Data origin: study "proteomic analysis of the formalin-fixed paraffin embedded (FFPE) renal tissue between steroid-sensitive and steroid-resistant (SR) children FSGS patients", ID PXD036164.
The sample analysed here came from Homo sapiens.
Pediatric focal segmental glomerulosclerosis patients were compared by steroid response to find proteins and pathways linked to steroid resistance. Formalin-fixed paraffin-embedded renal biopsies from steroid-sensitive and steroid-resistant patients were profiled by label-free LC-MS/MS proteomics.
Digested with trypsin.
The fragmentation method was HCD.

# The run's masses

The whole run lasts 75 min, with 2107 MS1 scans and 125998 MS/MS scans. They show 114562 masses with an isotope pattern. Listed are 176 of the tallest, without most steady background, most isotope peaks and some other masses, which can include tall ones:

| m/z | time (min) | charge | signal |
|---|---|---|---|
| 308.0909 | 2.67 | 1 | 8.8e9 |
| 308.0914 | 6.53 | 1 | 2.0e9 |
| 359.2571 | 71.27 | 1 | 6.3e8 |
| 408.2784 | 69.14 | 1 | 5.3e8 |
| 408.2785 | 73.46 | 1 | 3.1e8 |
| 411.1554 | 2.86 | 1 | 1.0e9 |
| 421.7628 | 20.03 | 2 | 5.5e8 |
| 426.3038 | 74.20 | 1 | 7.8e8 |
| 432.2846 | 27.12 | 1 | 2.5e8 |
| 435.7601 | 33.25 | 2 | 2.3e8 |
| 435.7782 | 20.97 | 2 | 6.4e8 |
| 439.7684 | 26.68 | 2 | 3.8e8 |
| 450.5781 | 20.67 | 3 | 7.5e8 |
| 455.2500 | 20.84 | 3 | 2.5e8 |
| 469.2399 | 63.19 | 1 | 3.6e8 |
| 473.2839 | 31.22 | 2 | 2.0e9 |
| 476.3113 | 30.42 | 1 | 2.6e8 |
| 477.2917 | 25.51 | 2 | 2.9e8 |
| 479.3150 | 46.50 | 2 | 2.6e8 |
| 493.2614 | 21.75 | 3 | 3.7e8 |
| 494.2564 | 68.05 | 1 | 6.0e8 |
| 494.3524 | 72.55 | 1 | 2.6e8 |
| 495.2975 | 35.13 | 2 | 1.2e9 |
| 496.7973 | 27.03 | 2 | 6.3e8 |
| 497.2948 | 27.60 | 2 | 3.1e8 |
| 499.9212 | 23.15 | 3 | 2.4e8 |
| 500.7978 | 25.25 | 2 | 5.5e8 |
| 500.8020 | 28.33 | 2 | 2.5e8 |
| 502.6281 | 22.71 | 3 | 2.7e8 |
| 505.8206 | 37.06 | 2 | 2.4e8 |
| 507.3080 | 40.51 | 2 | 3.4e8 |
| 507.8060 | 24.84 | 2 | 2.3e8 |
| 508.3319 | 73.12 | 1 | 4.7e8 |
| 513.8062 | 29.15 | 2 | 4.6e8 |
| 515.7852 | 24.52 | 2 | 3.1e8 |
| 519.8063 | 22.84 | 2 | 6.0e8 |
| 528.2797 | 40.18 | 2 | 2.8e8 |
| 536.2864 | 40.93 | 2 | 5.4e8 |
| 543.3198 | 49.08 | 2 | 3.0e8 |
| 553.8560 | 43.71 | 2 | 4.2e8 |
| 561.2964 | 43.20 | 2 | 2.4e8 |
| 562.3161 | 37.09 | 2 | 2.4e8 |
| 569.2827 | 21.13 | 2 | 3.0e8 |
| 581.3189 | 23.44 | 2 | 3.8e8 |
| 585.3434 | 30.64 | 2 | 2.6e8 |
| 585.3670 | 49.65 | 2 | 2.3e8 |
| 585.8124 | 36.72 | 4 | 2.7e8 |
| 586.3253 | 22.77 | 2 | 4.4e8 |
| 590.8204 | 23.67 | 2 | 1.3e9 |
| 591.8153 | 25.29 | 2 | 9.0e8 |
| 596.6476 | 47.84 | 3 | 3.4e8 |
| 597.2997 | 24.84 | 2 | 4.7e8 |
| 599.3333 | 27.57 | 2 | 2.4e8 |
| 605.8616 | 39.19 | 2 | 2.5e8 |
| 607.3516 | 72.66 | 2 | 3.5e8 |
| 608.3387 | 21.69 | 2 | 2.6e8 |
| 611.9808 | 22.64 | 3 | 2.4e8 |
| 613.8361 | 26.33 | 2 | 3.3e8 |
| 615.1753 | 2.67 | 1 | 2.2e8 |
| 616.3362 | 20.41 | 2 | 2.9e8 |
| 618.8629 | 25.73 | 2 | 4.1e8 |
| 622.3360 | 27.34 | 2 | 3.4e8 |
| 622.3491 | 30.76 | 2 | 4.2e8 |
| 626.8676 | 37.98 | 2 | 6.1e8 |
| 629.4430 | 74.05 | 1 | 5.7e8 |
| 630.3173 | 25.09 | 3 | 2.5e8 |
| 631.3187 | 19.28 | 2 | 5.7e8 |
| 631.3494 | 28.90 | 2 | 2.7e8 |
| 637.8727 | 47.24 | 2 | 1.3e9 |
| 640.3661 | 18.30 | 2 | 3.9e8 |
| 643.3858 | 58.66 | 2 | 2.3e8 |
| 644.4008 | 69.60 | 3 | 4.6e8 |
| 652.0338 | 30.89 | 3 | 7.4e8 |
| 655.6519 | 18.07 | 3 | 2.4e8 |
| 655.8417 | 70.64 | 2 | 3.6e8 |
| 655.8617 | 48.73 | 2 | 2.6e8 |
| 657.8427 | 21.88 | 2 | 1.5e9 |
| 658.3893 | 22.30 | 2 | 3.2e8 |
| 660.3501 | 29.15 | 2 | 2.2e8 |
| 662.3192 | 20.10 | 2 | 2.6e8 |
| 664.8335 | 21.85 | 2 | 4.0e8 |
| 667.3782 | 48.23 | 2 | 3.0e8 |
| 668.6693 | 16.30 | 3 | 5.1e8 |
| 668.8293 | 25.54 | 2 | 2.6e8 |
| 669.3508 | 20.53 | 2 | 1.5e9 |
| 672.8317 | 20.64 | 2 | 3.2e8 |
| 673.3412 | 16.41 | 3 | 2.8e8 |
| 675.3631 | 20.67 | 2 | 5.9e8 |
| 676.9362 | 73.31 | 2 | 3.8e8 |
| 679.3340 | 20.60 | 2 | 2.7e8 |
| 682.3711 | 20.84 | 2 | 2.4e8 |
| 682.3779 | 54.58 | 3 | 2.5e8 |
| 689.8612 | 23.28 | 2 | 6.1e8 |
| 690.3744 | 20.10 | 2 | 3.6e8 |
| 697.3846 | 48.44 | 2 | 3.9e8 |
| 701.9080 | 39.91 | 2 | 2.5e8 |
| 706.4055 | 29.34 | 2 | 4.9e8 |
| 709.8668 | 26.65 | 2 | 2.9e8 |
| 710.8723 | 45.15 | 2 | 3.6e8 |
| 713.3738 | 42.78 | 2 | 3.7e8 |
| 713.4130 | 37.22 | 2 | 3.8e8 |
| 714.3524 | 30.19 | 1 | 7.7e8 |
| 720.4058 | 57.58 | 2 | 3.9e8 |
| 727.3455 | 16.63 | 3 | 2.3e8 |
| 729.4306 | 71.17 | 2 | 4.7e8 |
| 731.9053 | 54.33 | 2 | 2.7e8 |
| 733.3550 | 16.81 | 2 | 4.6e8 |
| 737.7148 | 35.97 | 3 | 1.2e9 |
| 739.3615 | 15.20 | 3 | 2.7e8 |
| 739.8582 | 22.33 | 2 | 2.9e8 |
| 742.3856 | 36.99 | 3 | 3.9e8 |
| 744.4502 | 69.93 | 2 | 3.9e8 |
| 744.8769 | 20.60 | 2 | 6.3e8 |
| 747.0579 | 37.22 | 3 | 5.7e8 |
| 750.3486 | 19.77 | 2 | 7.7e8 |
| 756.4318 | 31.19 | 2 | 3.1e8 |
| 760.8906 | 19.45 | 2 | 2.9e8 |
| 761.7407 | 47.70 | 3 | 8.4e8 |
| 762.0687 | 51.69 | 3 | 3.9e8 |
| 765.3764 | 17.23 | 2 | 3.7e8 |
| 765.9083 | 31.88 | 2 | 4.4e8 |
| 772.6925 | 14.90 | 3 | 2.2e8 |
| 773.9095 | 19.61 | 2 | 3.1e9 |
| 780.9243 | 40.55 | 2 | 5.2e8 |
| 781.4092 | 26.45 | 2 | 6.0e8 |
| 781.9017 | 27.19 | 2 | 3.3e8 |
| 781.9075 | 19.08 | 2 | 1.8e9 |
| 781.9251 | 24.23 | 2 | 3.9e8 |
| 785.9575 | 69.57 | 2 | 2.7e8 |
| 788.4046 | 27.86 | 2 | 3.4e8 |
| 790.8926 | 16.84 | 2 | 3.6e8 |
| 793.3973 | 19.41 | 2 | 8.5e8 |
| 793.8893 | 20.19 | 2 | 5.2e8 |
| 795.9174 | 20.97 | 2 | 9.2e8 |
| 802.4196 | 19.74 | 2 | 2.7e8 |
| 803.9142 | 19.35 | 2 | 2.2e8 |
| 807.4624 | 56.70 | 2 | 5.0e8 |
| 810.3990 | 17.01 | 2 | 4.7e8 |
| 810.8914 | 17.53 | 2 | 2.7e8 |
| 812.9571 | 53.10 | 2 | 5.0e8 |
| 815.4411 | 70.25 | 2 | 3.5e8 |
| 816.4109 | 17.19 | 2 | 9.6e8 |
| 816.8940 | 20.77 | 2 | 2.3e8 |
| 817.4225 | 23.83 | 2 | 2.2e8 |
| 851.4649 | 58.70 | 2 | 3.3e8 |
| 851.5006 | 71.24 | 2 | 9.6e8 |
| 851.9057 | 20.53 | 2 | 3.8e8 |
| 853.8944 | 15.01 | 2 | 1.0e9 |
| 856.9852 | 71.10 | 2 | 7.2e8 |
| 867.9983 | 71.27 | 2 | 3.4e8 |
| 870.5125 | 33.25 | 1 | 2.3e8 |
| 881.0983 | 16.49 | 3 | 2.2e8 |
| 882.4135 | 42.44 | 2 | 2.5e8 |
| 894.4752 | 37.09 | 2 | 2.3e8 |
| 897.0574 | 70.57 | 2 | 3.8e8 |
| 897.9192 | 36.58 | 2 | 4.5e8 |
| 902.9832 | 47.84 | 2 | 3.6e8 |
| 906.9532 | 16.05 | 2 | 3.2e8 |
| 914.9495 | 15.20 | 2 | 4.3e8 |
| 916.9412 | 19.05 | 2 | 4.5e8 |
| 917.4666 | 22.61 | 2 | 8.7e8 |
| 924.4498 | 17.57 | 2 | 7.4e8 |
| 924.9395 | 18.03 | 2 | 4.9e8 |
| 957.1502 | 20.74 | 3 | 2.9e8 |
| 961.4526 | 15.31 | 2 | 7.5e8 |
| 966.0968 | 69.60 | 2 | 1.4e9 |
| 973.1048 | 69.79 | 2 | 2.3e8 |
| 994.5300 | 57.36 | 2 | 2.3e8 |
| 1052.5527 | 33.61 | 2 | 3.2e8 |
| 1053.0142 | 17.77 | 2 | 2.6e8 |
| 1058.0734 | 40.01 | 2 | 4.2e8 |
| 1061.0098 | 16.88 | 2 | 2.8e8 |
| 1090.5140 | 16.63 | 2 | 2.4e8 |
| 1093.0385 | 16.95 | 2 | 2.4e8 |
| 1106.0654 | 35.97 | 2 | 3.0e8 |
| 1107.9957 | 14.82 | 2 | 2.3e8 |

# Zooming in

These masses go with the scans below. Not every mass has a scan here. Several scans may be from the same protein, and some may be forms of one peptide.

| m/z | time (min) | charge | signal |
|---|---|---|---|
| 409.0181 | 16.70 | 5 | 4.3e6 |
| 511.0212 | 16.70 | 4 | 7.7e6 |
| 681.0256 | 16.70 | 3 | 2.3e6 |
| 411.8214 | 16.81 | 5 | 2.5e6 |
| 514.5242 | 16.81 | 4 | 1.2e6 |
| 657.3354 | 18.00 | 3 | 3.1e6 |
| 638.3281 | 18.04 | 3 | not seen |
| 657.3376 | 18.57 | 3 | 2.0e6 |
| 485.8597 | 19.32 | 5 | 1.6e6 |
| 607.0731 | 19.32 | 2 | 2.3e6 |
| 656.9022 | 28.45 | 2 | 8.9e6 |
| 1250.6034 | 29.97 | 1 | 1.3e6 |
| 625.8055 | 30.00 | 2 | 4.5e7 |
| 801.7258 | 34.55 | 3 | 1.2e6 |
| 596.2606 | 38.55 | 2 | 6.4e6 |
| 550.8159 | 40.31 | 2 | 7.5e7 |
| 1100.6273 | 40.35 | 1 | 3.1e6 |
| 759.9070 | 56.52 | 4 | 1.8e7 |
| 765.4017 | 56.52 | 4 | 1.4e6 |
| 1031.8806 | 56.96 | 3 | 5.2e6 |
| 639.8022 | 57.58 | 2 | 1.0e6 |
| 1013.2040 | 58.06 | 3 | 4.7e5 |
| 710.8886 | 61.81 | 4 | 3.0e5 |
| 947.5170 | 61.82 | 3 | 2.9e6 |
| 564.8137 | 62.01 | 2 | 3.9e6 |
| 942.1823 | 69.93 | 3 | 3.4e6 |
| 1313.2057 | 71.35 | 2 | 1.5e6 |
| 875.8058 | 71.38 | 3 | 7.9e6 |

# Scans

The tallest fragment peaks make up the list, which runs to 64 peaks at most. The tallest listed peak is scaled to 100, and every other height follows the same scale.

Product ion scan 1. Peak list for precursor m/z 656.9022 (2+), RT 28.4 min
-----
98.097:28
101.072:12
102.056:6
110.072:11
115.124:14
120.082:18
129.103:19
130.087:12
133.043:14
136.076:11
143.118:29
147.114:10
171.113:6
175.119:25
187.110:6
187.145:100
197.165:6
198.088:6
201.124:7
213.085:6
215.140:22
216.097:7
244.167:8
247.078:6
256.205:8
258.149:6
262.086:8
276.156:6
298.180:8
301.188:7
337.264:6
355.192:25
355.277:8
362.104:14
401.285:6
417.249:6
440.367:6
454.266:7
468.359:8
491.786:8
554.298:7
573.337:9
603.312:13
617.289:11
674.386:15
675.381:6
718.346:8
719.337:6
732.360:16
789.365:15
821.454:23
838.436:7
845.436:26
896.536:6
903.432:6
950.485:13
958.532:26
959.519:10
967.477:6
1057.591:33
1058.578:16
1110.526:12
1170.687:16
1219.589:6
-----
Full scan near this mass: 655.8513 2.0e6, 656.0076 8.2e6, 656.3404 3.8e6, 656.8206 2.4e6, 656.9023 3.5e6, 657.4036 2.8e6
Candidate: none found

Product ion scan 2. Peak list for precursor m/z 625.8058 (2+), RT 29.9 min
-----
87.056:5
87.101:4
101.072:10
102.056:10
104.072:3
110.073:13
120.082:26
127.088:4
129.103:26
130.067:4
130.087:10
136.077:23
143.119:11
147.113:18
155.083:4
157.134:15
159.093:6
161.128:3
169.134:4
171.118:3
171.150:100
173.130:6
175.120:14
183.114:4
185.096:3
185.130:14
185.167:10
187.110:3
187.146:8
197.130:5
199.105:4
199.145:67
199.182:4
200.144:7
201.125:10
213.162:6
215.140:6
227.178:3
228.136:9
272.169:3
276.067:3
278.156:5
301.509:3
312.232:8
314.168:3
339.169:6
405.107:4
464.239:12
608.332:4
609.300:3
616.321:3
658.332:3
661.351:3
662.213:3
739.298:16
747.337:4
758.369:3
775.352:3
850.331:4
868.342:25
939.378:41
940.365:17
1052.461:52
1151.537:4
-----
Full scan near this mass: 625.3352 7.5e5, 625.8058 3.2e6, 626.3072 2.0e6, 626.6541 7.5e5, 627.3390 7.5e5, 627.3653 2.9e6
Candidate: VVLAEDC[Carbamidomethyl]WMK (confidence 0.99)
Peak identities:
102.056  imm. E
129.103  y1-H2O
130.087  y1-NH3
147.113  y1
157.134  int LA-CO
159.093  imm. W
171.150  a2
185.130  int LA
185.167  int VL-CO
199.145  b2
213.162  int VL
276.067  int DC[Carbamidomethyl]
278.156  y2
312.232  b3
464.239  y3
739.298  y5
850.331  y6-H2O
868.342  y6
939.378  y7
1052.461  y8
1151.537  y9

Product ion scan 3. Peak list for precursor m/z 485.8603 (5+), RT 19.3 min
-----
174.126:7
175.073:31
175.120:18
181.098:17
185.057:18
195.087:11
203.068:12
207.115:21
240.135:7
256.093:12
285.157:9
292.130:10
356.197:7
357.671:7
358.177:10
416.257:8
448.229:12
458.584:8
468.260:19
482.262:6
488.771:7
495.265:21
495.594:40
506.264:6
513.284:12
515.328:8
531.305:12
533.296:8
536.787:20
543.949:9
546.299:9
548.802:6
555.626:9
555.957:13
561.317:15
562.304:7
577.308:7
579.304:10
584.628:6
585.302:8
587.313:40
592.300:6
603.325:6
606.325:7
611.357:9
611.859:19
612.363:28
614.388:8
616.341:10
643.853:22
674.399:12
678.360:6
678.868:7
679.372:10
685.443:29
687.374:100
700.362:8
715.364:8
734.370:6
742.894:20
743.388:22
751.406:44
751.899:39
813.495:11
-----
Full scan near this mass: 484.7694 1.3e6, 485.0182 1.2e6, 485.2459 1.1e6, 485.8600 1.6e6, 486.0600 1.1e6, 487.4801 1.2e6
Candidate: HGPVGLLHVDAHTDTTDK[Methyl]ALGEK (confidence 0.20) or HGPVGLLHVDAHTDTTDKALGE[Methyl]K (confidence 0.05) or HGPVGLLHVDAHTDTTD[Methyl]KALGEK (confidence 0.05) or something else (confidence 0.70)
Peak identities for the first candidate:
195.087  b2
448.229  b5
482.262  prec-H2O 5+
488.771  y9 2+
513.284  b10 2+
548.802  b11 2+
561.317  b6
584.628  y16 3+
674.399  b7

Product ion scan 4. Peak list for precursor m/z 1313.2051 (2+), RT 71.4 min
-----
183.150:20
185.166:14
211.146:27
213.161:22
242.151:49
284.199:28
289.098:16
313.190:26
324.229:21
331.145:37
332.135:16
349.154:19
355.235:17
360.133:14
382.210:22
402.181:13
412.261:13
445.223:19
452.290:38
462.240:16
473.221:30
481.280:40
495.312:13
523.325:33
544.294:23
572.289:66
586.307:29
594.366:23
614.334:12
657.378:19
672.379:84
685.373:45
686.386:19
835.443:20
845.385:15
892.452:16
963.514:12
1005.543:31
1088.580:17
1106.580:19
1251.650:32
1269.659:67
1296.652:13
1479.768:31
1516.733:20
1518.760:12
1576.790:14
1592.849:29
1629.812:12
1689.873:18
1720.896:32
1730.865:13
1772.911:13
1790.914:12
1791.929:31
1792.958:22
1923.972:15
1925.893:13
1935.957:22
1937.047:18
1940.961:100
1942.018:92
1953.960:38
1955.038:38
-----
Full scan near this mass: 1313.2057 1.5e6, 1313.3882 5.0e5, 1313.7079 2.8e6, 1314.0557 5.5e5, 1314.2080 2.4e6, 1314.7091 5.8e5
Candidate: IVAAGC[Carbamidomethyl]IPLTLGGDHTITYPILQAM (confidence 0.99)
Peak identities:
185.166  a2
213.161  b2
242.151  int VAA
284.199  b3
289.098  int AGC[Carbamidomethyl]
313.190  int LQA
324.229  int IPL
331.145  y3-H2O
349.154  y3
355.235  b4
360.133  int AAGC[Carbamidomethyl]
402.181  int AGC[Carbamidomethyl]I
412.261  b5
452.290  int PILQ
462.240  y4
523.325  int PILQA
544.294  a6
572.289  b6
657.378  a7
672.379  y6
685.373  b7
835.443  y7
1269.659  y11-H2O
1516.733  y14
1629.812  y15
1730.865  y16
1772.911  b18-H2O
1923.972  y18-NH3

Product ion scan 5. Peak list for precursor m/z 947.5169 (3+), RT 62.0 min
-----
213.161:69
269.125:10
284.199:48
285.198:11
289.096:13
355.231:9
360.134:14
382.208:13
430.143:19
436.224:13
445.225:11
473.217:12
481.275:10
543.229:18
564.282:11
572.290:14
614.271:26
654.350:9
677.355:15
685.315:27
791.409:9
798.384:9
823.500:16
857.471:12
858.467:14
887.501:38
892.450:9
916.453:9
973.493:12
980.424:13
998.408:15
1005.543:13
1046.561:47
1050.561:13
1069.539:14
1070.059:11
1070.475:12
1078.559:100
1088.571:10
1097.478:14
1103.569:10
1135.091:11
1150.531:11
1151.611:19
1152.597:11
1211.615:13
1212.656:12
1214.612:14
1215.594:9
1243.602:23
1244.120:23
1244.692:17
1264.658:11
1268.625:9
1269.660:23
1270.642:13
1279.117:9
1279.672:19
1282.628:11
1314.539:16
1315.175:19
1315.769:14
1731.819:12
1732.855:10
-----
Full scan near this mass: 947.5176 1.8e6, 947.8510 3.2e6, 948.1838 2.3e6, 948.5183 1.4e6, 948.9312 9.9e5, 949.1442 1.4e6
Relative to scan 4, the neutral mass is about 215.13 Da heavier. Shared peaks include that scan's b2, b3, b4 and b6. Shifted by that mass: scan 4's y3 to 564.282 (y5 here), y6 to 887.501 (y8 here), y7 to 1050.561 (y9 here).
Candidate: IVAAGC[Carbamidomethyl]IPLTLGGDHTITYPILQAM[Oxidation]AK (confidence 0.90)
Peak identities:
213.161  b2
284.199  b3
289.096  int AGC[Carbamidomethyl]
355.231  b4
360.134  int AAGC[Carbamidomethyl]
436.224  y4
564.282  y5
572.290  b6
677.355  y6
823.500  y8-CH4SO
887.501  y8
973.493  y18 2+
1050.561  y9
1070.059  y20-NH3 2+
1078.559  y20 2+
1151.611  y10
1270.642  y24-NH3 2+

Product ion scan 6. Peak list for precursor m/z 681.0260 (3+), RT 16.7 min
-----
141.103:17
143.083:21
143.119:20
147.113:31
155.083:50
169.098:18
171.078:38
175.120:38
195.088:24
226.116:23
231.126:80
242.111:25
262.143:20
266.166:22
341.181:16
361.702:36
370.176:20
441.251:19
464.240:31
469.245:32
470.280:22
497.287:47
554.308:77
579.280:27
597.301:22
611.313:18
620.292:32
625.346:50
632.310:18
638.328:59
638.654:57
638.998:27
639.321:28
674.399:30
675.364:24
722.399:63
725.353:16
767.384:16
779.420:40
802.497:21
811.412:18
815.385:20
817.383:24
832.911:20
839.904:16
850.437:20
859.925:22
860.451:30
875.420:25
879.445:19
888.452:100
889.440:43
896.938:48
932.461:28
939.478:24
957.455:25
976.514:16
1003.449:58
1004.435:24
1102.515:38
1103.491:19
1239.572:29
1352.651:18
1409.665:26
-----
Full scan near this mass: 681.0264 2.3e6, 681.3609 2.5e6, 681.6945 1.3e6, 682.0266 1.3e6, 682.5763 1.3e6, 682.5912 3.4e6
Candidate: KHGPVGLLHVDAHTDTTDK (confidence 0.99)
Peak identities:
147.113  y1
262.143  y2
266.166  b2
464.240  y4
470.280  b9 2+
620.292  y11 2+
638.328  y18 3+
675.364  prec-NH3 3+
802.497  b8
811.412  y15 2+
817.383  y7
859.925  y16 2+
879.445  y17-H2O 2+
888.452  y17 2+
939.478  b18-NH3 2+
1003.449  y9
1102.515  y10
1239.572  y11
1352.651  y12

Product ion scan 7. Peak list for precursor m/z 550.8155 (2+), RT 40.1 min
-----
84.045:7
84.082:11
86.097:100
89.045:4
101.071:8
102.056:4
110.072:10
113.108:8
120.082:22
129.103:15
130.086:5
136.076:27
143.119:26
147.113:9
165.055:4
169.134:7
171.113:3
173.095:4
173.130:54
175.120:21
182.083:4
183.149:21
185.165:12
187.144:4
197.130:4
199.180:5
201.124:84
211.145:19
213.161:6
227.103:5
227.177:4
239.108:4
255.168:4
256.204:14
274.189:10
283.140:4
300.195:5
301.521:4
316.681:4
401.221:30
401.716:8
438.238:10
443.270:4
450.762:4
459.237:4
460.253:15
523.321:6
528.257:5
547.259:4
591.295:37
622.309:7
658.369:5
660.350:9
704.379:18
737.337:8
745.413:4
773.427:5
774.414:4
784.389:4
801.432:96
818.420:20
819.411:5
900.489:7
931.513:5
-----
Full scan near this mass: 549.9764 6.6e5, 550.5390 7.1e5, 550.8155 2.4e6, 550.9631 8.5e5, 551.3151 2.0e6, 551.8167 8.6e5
Candidate: SLVPLMGEVR (confidence 0.99)
Peak identities:
84.045  imm. E-H2O
86.097  imm. L/I
102.056  imm. E
169.134  int VP-CO
173.130  a2
175.120  y1
183.149  int PL-CO
185.165  int LV-CO
197.130  int VP
201.124  b2
211.145  int PL
213.161  int LV
274.189  y2
300.195  b3
401.221  y7 2+
460.253  y4
591.295  y5
704.379  y6
801.432  y7

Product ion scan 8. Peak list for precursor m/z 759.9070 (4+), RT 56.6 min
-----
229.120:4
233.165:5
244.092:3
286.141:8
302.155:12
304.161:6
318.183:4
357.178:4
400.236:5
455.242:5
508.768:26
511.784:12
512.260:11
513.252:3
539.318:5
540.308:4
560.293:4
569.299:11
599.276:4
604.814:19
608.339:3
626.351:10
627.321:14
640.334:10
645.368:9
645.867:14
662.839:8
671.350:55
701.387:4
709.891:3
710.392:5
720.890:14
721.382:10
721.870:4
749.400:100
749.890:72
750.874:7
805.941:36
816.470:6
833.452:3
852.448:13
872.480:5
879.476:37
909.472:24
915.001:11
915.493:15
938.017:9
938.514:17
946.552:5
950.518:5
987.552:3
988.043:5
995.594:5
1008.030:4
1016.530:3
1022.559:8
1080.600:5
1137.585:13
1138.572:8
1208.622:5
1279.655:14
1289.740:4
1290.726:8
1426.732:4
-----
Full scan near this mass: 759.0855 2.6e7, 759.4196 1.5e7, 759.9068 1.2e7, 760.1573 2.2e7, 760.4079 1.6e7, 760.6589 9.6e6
Candidate: LPVQTSPEGLDAAFIGVPLDTGTSNRPGAR (confidence 0.65) or PLVQTSPEGLDAAFIGVPLDTGTSNRPGAR (confidence 0.30)
Peak identities for the first candidate:
229.120  int LD
286.141  int TSP
318.183  int FIG
357.178  int GLDA
400.236  y4
455.242  int SNRP
508.768  y10 2+
539.318  b5
608.339  b6-H2O
626.351  b6
662.839  y13-NH3 2+
671.350  y13 2+
720.890  y14 2+
749.400  y15 2+
805.941  y16 2+
852.448  b8
879.476  y17 2+
909.472  b9
915.001  y18 2+
915.493  y9
950.518  y19 2+
1008.030  y20 2+
1016.530  y10
1022.559  b10
1137.585  b11
1208.622  b12
1279.655  b13
1426.732  b14

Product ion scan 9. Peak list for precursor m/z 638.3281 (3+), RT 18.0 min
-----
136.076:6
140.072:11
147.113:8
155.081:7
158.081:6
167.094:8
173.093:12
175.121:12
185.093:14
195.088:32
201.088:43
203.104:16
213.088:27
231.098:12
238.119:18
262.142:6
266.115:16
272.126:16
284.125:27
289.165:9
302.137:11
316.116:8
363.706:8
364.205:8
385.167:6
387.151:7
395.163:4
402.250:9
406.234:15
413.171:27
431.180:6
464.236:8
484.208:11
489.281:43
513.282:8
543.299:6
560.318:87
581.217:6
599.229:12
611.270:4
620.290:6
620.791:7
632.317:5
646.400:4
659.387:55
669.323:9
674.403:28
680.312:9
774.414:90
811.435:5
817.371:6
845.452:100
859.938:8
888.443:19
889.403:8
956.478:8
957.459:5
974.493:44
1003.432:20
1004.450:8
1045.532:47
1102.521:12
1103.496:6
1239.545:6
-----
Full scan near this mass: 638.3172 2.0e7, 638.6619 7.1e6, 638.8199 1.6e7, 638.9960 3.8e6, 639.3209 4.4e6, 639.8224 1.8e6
Against scan 6, the neutral mass is about 128.09 Da lighter. Recurring here: that scan's y4, y7, y9, y10, y11, y11 2+, y16 2+ and y17 2+. Moved by the same mass, divided by the ion's charge: that scan's b8 to 674.403 (b7 here), b9 2+ to 406.234 (b8 2+ here).
Candidate: HGPVGLLHVDAHTDTTDK (confidence 0.99)
Peak identities:
147.113  y1
167.094  a2
173.093  y3-H2O 2+
195.088  b2
262.142  y2
406.234  b8 2+
464.236  y4
513.282  b10 2+
543.299  b6-H2O
611.270  y11-H2O 2+
620.290  y11 2+
620.791  y11 2+ isotope
632.317  prec-H2O 3+
674.403  b7
680.312  y6
817.371  y7
859.938  y16 2+
888.443  y17 2+
1003.432  y9
1102.521  y10
1239.545  y11
Likely also present: ETAEADVASLNR, 2+, precursor 638.32. Ions: y1 175.121, b2 231.098, y2 289.165, b3 302.137, y3 402.250, b4 431.180, y4 489.281, y5 560.318, y6 659.387, y7 774.414, y8 845.452, y9 974.493, y10 1045.532

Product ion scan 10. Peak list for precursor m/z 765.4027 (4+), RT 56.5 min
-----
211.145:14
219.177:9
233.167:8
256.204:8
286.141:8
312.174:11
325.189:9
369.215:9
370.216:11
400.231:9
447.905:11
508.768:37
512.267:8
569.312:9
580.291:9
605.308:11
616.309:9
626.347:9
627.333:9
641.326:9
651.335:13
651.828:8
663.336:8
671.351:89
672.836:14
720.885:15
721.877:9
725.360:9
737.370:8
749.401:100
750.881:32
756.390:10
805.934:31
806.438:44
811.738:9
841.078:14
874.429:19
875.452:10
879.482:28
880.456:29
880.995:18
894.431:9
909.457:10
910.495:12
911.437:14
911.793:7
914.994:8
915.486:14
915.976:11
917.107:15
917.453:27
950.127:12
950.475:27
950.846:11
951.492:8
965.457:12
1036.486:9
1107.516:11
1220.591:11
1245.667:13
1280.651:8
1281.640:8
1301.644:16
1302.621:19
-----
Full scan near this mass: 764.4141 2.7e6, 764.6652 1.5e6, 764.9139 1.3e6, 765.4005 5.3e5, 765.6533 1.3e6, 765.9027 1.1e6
Candidate: LPVQTSPEGLDAAFIGVPLDTGTSNRPGAR, carrying a sodium ion in place of a proton (+21.982 Da) at an undetermined site (confidence 0.40) or something else (confidence 0.60)
Peak identities:
211.145  b2
286.141  int TSP
325.189  int PVQ
400.231  y4
447.905  y13 3+
508.768  y10 2+
626.347  b6
671.351  y13 2+
720.885  y14 2+
749.401  y15 2+
805.934  y16 2+
806.438  y16 2+ isotope
811.738  y24 3+
874.429  y26 3+
879.482  y17 2+
909.457  b9
914.994  y18 2+
915.486  y9
917.107  y27 3+
950.127  y28 3+
1301.644  b13
1302.621  y26-NH3 2+

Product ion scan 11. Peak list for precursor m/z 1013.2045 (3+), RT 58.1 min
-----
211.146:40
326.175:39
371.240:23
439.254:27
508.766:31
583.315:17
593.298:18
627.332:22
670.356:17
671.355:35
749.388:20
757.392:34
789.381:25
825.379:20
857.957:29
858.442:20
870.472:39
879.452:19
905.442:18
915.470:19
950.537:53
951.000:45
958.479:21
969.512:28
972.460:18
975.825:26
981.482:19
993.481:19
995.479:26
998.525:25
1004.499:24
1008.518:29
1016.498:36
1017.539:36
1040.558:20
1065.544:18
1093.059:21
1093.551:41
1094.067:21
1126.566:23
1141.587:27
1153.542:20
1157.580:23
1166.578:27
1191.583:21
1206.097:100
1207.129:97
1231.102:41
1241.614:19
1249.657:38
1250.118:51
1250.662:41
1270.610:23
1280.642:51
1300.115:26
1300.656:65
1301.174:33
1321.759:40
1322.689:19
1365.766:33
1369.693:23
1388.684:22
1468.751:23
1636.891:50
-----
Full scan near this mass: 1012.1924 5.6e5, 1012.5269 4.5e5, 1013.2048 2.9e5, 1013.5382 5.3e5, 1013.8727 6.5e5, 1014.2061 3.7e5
Candidate: LPVQ[Deamidated]TSPEGLDAAFIGVPLDTGTSNRPGAR (confidence 0.45) or something else (confidence 0.55)
Peak identities:
211.146  b2
439.254  b4
508.766  y10 2+
627.332  b6
671.355  y13 2+
749.388  y15 2+
757.392  y7
858.442  y8
870.472  y17-H2O 2+
879.452  y17 2+
915.470  y9
998.525  y10-H2O
1093.059  y22 2+
1093.551  y22 2+ isotope
1157.580  y23 2+
1191.583  b12-H2O
1206.097  y24 2+
1249.657  y25 2+
1280.642  b13

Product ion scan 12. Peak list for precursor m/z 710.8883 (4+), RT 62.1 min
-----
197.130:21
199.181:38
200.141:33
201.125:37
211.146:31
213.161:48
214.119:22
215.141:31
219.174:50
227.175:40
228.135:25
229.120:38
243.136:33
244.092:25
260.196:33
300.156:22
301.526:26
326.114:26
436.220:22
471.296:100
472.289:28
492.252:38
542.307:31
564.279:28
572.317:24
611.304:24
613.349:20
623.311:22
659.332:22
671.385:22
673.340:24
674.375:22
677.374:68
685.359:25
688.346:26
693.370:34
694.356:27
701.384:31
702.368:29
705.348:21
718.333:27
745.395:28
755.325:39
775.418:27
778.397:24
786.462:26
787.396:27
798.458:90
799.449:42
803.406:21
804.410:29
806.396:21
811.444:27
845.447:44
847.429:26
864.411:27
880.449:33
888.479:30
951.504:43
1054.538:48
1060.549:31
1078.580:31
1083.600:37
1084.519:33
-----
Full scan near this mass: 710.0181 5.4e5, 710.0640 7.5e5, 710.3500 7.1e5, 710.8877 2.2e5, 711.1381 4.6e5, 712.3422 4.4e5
Same neutral mass as scan 5, in a different charge state and at about the same time. Shared peaks include that scan's b2, y4, y5 and y20 2+.
Candidate: IVAAGC[Carbamidomethyl]IPLTLGGDHTITYPILQAM[Oxidation]AK (confidence 0.60) or something else (confidence 0.40)
Peak identities:
200.141  y2-H2O
201.125  y2-NH3
213.161  b2
436.220  y4
564.279  y5
674.375  y12-H2O 2+
677.374  y6
685.359  b7
845.447  b17 2+
1078.580  y20 2+

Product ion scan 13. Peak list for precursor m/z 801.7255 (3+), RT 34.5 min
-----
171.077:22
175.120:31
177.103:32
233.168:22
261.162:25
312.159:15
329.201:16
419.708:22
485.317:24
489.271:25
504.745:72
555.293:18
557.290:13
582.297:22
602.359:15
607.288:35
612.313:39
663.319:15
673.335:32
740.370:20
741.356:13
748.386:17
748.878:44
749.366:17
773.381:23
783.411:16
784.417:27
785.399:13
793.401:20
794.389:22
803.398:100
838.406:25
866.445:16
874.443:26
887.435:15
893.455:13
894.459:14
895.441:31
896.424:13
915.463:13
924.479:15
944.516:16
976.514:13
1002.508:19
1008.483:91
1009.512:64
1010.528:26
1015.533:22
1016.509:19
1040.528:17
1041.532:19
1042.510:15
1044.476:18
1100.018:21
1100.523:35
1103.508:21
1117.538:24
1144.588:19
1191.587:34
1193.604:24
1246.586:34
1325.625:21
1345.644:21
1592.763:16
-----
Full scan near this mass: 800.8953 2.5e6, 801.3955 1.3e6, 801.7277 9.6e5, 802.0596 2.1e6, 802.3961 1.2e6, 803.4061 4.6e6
Candidate: GFP[Oxidation]GLEGHPGLP[Oxidation]GFP[Oxidation]GPEGP[Oxidation]P[Oxidation]GPR (confidence 0.10) or GFP[Oxidation]GLEGHPGLP[Oxidation]GFP[Oxidation]GPEGPP[Oxidation]GP[Oxidation]R (confidence 0.10) or GFPGLEGHP[Oxidation]GLP[Oxidation]GFP[Oxidation]GPEGP[Oxidation]P[Oxidation]GPR (confidence 0.05) or GFPGLEGHP[Oxidation]GLP[Oxidation]GFP[Oxidation]GPEGPP[Oxidation]GP[Oxidation]R (confidence 0.05) or something else (confidence 0.70)
Peak identities for the first candidate:
175.120  y1
177.103  a2
329.201  y3
419.708  y8 2+
504.745  y10 2+
555.293  y5
607.288  int P[Oxidation]GLEGH
612.313  y6
663.319  y13 2+
741.356  y7
838.406  y8
895.441  y9
896.424  b18 2+
1008.483  y10
1100.018  y22 2+
1100.523  y22 2+ isotope
1191.587  b12
1325.625  y13
1592.763  y16

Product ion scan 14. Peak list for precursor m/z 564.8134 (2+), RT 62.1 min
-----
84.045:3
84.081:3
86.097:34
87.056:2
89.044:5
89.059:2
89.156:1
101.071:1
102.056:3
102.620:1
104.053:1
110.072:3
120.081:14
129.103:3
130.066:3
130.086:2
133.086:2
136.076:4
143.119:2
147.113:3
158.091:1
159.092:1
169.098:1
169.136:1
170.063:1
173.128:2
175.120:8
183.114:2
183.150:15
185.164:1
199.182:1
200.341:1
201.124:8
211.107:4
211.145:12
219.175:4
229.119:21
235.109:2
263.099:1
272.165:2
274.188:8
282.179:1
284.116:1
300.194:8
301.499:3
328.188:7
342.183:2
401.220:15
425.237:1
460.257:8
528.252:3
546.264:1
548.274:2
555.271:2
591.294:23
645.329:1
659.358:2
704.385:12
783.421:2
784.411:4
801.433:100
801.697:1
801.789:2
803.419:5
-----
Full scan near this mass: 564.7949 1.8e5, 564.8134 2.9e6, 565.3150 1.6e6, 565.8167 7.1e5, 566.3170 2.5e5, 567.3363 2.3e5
Compared with scan 7, this peptide measures about 28.00 Da heavier. Shared peaks include that scan's y1, y2, y4, y5, y6, y7 and y7 2+. Moved by the same mass: scan 7's b2 to 229.119, b3 to 328.188.
Candidate: [Formyl]-SLVPLMGEVR (confidence 0.85) or something else (confidence 0.15)
Peak identities:
84.045  imm. E-H2O
86.097  imm. L/I
102.056  imm. E
104.053  imm. M
158.091  y1-NH3
175.120  y1
183.150  int PL-CO
201.124  a2
211.107  b2-H2O
211.145  int PL
229.119  b2
274.188  y2
300.194  a3
328.188  b3
401.220  y7 2+
425.237  b4
460.257  y4
528.252  int PLMGE
591.294  y5
704.385  y6
783.421  y7-H2O
784.411  y7-NH3
801.433  y7

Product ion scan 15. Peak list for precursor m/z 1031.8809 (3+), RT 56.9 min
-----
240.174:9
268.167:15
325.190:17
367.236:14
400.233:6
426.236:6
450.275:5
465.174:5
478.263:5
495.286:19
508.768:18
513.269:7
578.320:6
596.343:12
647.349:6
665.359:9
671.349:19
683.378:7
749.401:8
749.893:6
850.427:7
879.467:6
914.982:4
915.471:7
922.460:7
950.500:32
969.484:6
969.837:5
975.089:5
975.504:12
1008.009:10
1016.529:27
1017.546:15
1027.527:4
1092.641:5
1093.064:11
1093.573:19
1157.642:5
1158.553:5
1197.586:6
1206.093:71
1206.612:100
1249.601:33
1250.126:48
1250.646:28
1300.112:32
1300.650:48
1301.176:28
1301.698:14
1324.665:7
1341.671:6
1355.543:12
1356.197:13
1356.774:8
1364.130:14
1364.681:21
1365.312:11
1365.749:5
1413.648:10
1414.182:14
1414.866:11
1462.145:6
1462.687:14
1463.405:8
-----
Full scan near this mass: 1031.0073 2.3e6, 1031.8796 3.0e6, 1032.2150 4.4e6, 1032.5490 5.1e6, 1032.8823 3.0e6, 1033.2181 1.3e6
Candidate: [Carbamidomethyl]-LPVQTSPEGLDAAFIGVPLDTGTSNRPGAR (confidence 0.70) or something else (confidence 0.30)
Peak identities:
240.174  a2
268.167  b2
325.190  int PVQ
367.236  b3
400.233  y4
426.236  int PVQT
478.263  b4-NH3
495.286  b4
508.768  y10 2+
513.269  int PVQTS
578.320  b5-H2O
596.343  b5
665.359  b6-H2O
671.349  y13 2+
683.378  b6
749.401  y15 2+
879.467  y17 2+
914.982  y18 2+
915.471  y9
950.500  y19 2+
1008.009  y20 2+
1016.529  y10
1093.064  y22 2+
1093.573  y22 2+ isotope
1197.586  y24-NH3 2+
1324.665  y13-NH3
1341.671  y13

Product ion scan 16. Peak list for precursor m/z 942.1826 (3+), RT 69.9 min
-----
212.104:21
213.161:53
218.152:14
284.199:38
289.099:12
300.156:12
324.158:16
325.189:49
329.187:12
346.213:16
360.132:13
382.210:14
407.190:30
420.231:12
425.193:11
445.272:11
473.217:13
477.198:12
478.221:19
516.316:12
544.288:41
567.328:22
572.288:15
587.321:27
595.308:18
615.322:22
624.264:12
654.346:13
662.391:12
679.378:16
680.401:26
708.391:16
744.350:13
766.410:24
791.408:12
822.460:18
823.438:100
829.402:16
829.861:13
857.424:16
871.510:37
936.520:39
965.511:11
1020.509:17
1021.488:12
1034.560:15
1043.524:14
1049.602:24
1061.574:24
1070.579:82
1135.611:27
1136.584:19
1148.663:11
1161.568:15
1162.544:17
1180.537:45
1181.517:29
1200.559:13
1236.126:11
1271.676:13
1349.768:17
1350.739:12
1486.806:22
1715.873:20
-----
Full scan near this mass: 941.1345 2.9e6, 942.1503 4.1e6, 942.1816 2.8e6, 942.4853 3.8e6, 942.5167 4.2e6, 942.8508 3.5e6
Against scan 5, the neutral mass is about 16.00 Da lighter. The peaks in common include that scan's b2, b3 and b6. Shifted by that mass, divided by the ion's charge: that scan's y4 to 420.231, y8 to 871.510, y9 to 1034.560, y10 to 1135.611, y18 2+ to 965.511.
Candidate: IVAAGC[Carbamidomethyl]IPLTLGGDHTITYPILQAMAK (confidence 0.99)
Peak identities:
213.161  b2
218.152  y2
284.199  b3
289.099  int AGC[Carbamidomethyl]
360.132  int AAGC[Carbamidomethyl]
420.231  y4
572.288  b6
871.510  y8
965.511  y18 2+
1034.560  y9
1061.574  y20-H2O 2+
1070.579  y20 2+
1135.611  y10
1148.663  b12-H2O
1349.768  y12
1486.806  y13
1715.873  y16

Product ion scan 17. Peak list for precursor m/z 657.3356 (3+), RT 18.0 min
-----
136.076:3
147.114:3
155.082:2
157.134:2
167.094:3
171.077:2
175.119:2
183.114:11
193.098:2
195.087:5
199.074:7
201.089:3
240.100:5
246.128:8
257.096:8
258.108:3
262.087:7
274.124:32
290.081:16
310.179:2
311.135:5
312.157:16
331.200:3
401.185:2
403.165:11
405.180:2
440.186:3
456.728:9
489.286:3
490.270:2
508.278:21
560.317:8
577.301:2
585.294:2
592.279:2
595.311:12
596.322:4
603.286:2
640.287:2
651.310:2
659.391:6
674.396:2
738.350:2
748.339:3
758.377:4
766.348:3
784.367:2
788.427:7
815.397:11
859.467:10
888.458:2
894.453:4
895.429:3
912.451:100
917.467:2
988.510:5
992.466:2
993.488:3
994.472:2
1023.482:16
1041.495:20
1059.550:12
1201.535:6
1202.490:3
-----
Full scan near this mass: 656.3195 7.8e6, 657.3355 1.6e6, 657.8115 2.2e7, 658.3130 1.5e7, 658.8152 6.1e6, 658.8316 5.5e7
Candidate: unassigned

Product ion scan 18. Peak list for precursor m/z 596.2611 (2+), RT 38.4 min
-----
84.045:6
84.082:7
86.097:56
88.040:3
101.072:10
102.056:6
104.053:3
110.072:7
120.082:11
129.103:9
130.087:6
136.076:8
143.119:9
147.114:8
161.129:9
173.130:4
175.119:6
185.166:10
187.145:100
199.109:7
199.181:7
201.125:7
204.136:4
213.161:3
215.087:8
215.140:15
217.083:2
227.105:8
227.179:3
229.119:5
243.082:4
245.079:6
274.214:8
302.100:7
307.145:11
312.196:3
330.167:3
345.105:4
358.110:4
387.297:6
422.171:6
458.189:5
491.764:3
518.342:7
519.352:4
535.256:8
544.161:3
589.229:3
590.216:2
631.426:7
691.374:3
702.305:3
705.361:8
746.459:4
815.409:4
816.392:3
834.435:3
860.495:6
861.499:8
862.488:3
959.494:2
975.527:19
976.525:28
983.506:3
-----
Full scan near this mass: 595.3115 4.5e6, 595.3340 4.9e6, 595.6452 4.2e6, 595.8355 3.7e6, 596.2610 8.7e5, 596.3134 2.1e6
Candidate: C[Pyro-carbamidomethyl]VDEGLLDC[Carbamidomethyl]K (confidence 0.75) or something else (confidence 0.25)
Peak identities:
84.045  imm. E-H2O
84.082  imm. K-NH3
86.097  imm. L/I
88.040  imm. D
102.056  imm. E
129.103  y1-H2O
130.087  y1-NH3
147.114  y1
215.087  a2
243.082  b2
302.100  int DEG
307.145  y2
358.110  b3
422.171  y3
535.256  y4
705.361  y6
816.392  y7-H2O

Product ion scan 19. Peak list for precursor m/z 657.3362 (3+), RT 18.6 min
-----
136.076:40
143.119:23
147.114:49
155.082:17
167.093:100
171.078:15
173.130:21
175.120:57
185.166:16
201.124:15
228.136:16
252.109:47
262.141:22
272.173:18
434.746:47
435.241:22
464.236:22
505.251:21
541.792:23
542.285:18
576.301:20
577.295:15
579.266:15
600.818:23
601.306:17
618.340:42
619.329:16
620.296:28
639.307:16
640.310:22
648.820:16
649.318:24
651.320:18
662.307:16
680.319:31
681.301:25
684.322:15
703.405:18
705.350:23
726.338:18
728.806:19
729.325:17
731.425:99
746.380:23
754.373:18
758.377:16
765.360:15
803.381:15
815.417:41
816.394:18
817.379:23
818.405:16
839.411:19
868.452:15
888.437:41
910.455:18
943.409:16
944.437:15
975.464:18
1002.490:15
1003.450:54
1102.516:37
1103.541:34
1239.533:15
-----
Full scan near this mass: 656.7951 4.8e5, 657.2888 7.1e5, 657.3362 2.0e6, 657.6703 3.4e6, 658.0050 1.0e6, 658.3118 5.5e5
Against scan 9, the neutral mass is about 57.02 Da heavier. Recurring here: scan 9's y2, y4, y6, y7, y9, y10, y11 2+ and y17 2+. Moved by the same mass, divided by the ion's charge: that scan's b2 to 252.109, b7 to 731.425, b8 2+ to 434.746, b10 2+ to 541.792.
Candidate: H[Carbamidomethyl]GPVGLLHVDAHTDTTDK (confidence 0.60) or [Carbamidomethyl]-HGPVGLLHVDAHTDTTDK (confidence 0.25) or something else (confidence 0.15)
Peak identities for the first candidate:
147.114  y1
155.082  int GP
167.093  a1
252.109  b2
262.141  y2
434.746  b8 2+
464.236  y4
505.251  b5
541.792  b10 2+
579.266  y5
618.340  b6
620.296  y11 2+
651.320  prec-H2O 3+
662.307  y6-H2O
680.319  y6
731.425  b7
817.379  y7
888.437  y17 2+
1003.450  y9
1102.516  y10

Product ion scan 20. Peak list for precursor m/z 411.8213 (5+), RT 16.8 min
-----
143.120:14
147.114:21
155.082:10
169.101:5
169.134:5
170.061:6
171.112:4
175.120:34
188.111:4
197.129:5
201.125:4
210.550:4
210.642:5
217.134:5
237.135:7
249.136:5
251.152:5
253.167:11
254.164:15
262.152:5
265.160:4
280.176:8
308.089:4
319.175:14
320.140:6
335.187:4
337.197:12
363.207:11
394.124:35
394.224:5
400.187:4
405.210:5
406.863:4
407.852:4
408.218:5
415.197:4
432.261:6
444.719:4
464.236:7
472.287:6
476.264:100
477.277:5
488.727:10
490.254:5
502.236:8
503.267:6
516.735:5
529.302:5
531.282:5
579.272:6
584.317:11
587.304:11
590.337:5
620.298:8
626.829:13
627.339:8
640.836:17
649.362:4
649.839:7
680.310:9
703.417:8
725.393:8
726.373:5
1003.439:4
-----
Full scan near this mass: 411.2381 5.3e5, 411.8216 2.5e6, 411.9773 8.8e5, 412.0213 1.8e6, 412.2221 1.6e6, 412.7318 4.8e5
Against scan 6, this peptide measures about 14.01 Da heavier. Shared peaks include scan 6's y1, y4 and y9. Moved by the same mass: that scan's b2 to 280.176.
Candidate: K[Methyl]HGPVGLLHVDAHTDTTDK (confidence 0.90)
Peak identities:
147.114  y1
169.101  b3 2+
280.176  b2
337.197  b3
400.187  y7-H2O 2+
408.218  prec-H2O 5+
464.236  y4
531.282  b15 3+
579.272  y5
590.337  b6
680.310  y6
703.417  b7
1003.439  y9

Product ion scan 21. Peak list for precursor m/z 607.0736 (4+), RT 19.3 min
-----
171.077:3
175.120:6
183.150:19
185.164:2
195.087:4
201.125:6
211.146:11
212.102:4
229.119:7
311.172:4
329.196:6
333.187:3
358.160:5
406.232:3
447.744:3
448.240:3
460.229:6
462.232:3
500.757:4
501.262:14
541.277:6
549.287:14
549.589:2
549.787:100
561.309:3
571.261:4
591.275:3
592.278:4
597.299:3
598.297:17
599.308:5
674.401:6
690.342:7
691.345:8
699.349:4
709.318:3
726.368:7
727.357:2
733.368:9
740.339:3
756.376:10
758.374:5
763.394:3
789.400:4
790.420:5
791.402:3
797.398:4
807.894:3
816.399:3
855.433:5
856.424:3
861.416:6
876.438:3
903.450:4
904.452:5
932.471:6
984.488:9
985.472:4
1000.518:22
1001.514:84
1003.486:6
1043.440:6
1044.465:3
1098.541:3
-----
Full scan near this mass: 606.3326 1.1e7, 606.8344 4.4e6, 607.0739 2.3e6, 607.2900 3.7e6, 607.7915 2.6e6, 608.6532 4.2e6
Candidate: no peptide assigned

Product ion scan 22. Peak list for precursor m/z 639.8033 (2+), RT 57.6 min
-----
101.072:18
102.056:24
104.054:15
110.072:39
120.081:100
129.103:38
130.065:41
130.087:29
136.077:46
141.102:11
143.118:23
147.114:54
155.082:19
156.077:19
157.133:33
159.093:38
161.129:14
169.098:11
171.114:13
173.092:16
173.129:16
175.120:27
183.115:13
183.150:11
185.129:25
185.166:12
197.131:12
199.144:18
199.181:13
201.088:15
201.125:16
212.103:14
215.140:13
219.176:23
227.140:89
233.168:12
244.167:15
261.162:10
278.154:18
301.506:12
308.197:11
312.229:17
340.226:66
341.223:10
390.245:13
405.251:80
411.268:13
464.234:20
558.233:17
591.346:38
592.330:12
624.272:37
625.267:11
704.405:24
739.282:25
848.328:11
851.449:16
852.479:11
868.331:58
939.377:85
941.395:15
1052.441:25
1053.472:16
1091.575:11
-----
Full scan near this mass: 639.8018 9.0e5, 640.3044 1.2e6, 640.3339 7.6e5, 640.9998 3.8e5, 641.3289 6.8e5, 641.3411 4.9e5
Against scan 2, this peptide measures about 28.00 Da heavier. Recurring here: scan 2's y1, y2, y3, y5, y6, y7 and y8. Moved by the same mass: scan 2's b2 to 227.140, b3 to 340.226.
Candidate: [Formyl]-VVLAEDC[Carbamidomethyl]WMK (confidence 0.90)
Peak identities:
102.056  imm. E
104.054  imm. M
129.103  y1-H2O
130.087  y1-NH3
147.114  y1
159.093  imm. W
199.144  a2
227.140  b2
278.154  y2
312.229  a3
340.226  b3
411.268  b4
464.234  y3
624.272  y4
739.282  y5
868.331  y6
939.377  y7
1052.441  y8

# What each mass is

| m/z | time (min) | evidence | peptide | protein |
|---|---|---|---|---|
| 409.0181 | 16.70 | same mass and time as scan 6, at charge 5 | KHGPVGLLHVDAHTDTTDK | AGMAT |
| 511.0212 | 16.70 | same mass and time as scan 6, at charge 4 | KHGPVGLLHVDAHTDTTDK | AGMAT |
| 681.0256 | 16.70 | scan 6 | KHGPVGLLHVDAHTDTTDK | AGMAT |
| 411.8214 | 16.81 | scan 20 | K[Methyl]HGPVGLLHVDAHTDTTDK | AGMAT |
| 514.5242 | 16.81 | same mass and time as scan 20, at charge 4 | K[Methyl]HGPVGLLHVDAHTDTTDK | AGMAT |
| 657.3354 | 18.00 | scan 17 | unassigned | - |
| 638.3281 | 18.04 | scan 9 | HGPVGLLHVDAHTDTTDK | AGMAT |
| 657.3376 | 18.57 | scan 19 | H[Carbamidomethyl]GPVGLLHVDAHTDTTDK (site uncertain) | AGMAT |
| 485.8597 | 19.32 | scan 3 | HGPVGLLHVDAHTDTTDK[Methyl]ALGEK (only a guess) | AGMAT, if the peptide is right |
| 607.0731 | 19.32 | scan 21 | unassigned | - |
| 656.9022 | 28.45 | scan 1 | unassigned | - |
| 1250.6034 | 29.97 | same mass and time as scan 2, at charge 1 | VVLAEDC[Carbamidomethyl]WMK | AGMAT |
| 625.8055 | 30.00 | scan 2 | VVLAEDC[Carbamidomethyl]WMK | AGMAT |
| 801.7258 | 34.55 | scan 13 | GFP[Oxidation]GLEGHPGLP[Oxidation]GFP[Oxidation]GPEGP[Oxidation]P[Oxidation]GPR (only a guess) | COL4A5, if the peptide is right |
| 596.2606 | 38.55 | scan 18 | C[Pyro-carbamidomethyl]VDEGLLDC[Carbamidomethyl]K (uncertain) | AGMAT, if the peptide is right |
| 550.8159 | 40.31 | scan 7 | SLVPLMGEVR | AGMAT |
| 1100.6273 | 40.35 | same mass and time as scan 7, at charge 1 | SLVPLMGEVR | AGMAT |
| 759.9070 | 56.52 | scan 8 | LPVQTSPEGLDAAFIGVPLDTGTSNRPGAR (uncertain) | AGMAT, if the peptide is right |
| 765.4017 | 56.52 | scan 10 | LPVQTSPEGLDAAFIGVPLDTGTSNRPGAR with a sodium ion in place of a proton (+21.982 Da) (unlocalised) (only a guess) | AGMAT, if the peptide is right |
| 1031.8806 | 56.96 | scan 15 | [Carbamidomethyl]-LPVQTSPEGLDAAFIGVPLDTGTSNRPGAR (uncertain) | AGMAT, if the peptide is right |
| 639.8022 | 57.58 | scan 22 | [Formyl]-VVLAEDC[Carbamidomethyl]WMK | AGMAT |
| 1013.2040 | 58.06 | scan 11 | LPVQ[Deamidated]TSPEGLDAAFIGVPLDTGTSNRPGAR (only a guess) | AGMAT, if the peptide is right |
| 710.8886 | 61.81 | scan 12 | IVAAGC[Carbamidomethyl]IPLTLGGDHTITYPILQAM[Oxidation]AK (uncertain) | AGMAT, if the peptide is right |
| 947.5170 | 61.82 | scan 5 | IVAAGC[Carbamidomethyl]IPLTLGGDHTITYPILQAM[Oxidation]AK | AGMAT |
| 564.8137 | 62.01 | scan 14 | [Formyl]-SLVPLMGEVR | AGMAT |
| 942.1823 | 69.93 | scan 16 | IVAAGC[Carbamidomethyl]IPLTLGGDHTITYPILQAMAK | AGMAT |
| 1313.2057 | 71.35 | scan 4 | IVAAGC[Carbamidomethyl]IPLTLGGDHTITYPILQAM | AGMAT |
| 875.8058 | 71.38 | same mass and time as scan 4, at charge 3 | IVAAGC[Carbamidomethyl]IPLTLGGDHTITYPILQAM | AGMAT |

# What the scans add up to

- Scans 2, 4, 5, 6, 7, 9, 14, 16, 19, 20 and 22: 6 peptides of Guanidino acid hydrolase, mitochondrial (AGMAT, Q9BSE5). These scans cover residues 148-193 and 244-263 of its 352 residues. Scans 3, 8, 10, 11, 12, 15 and 18 may belong here too.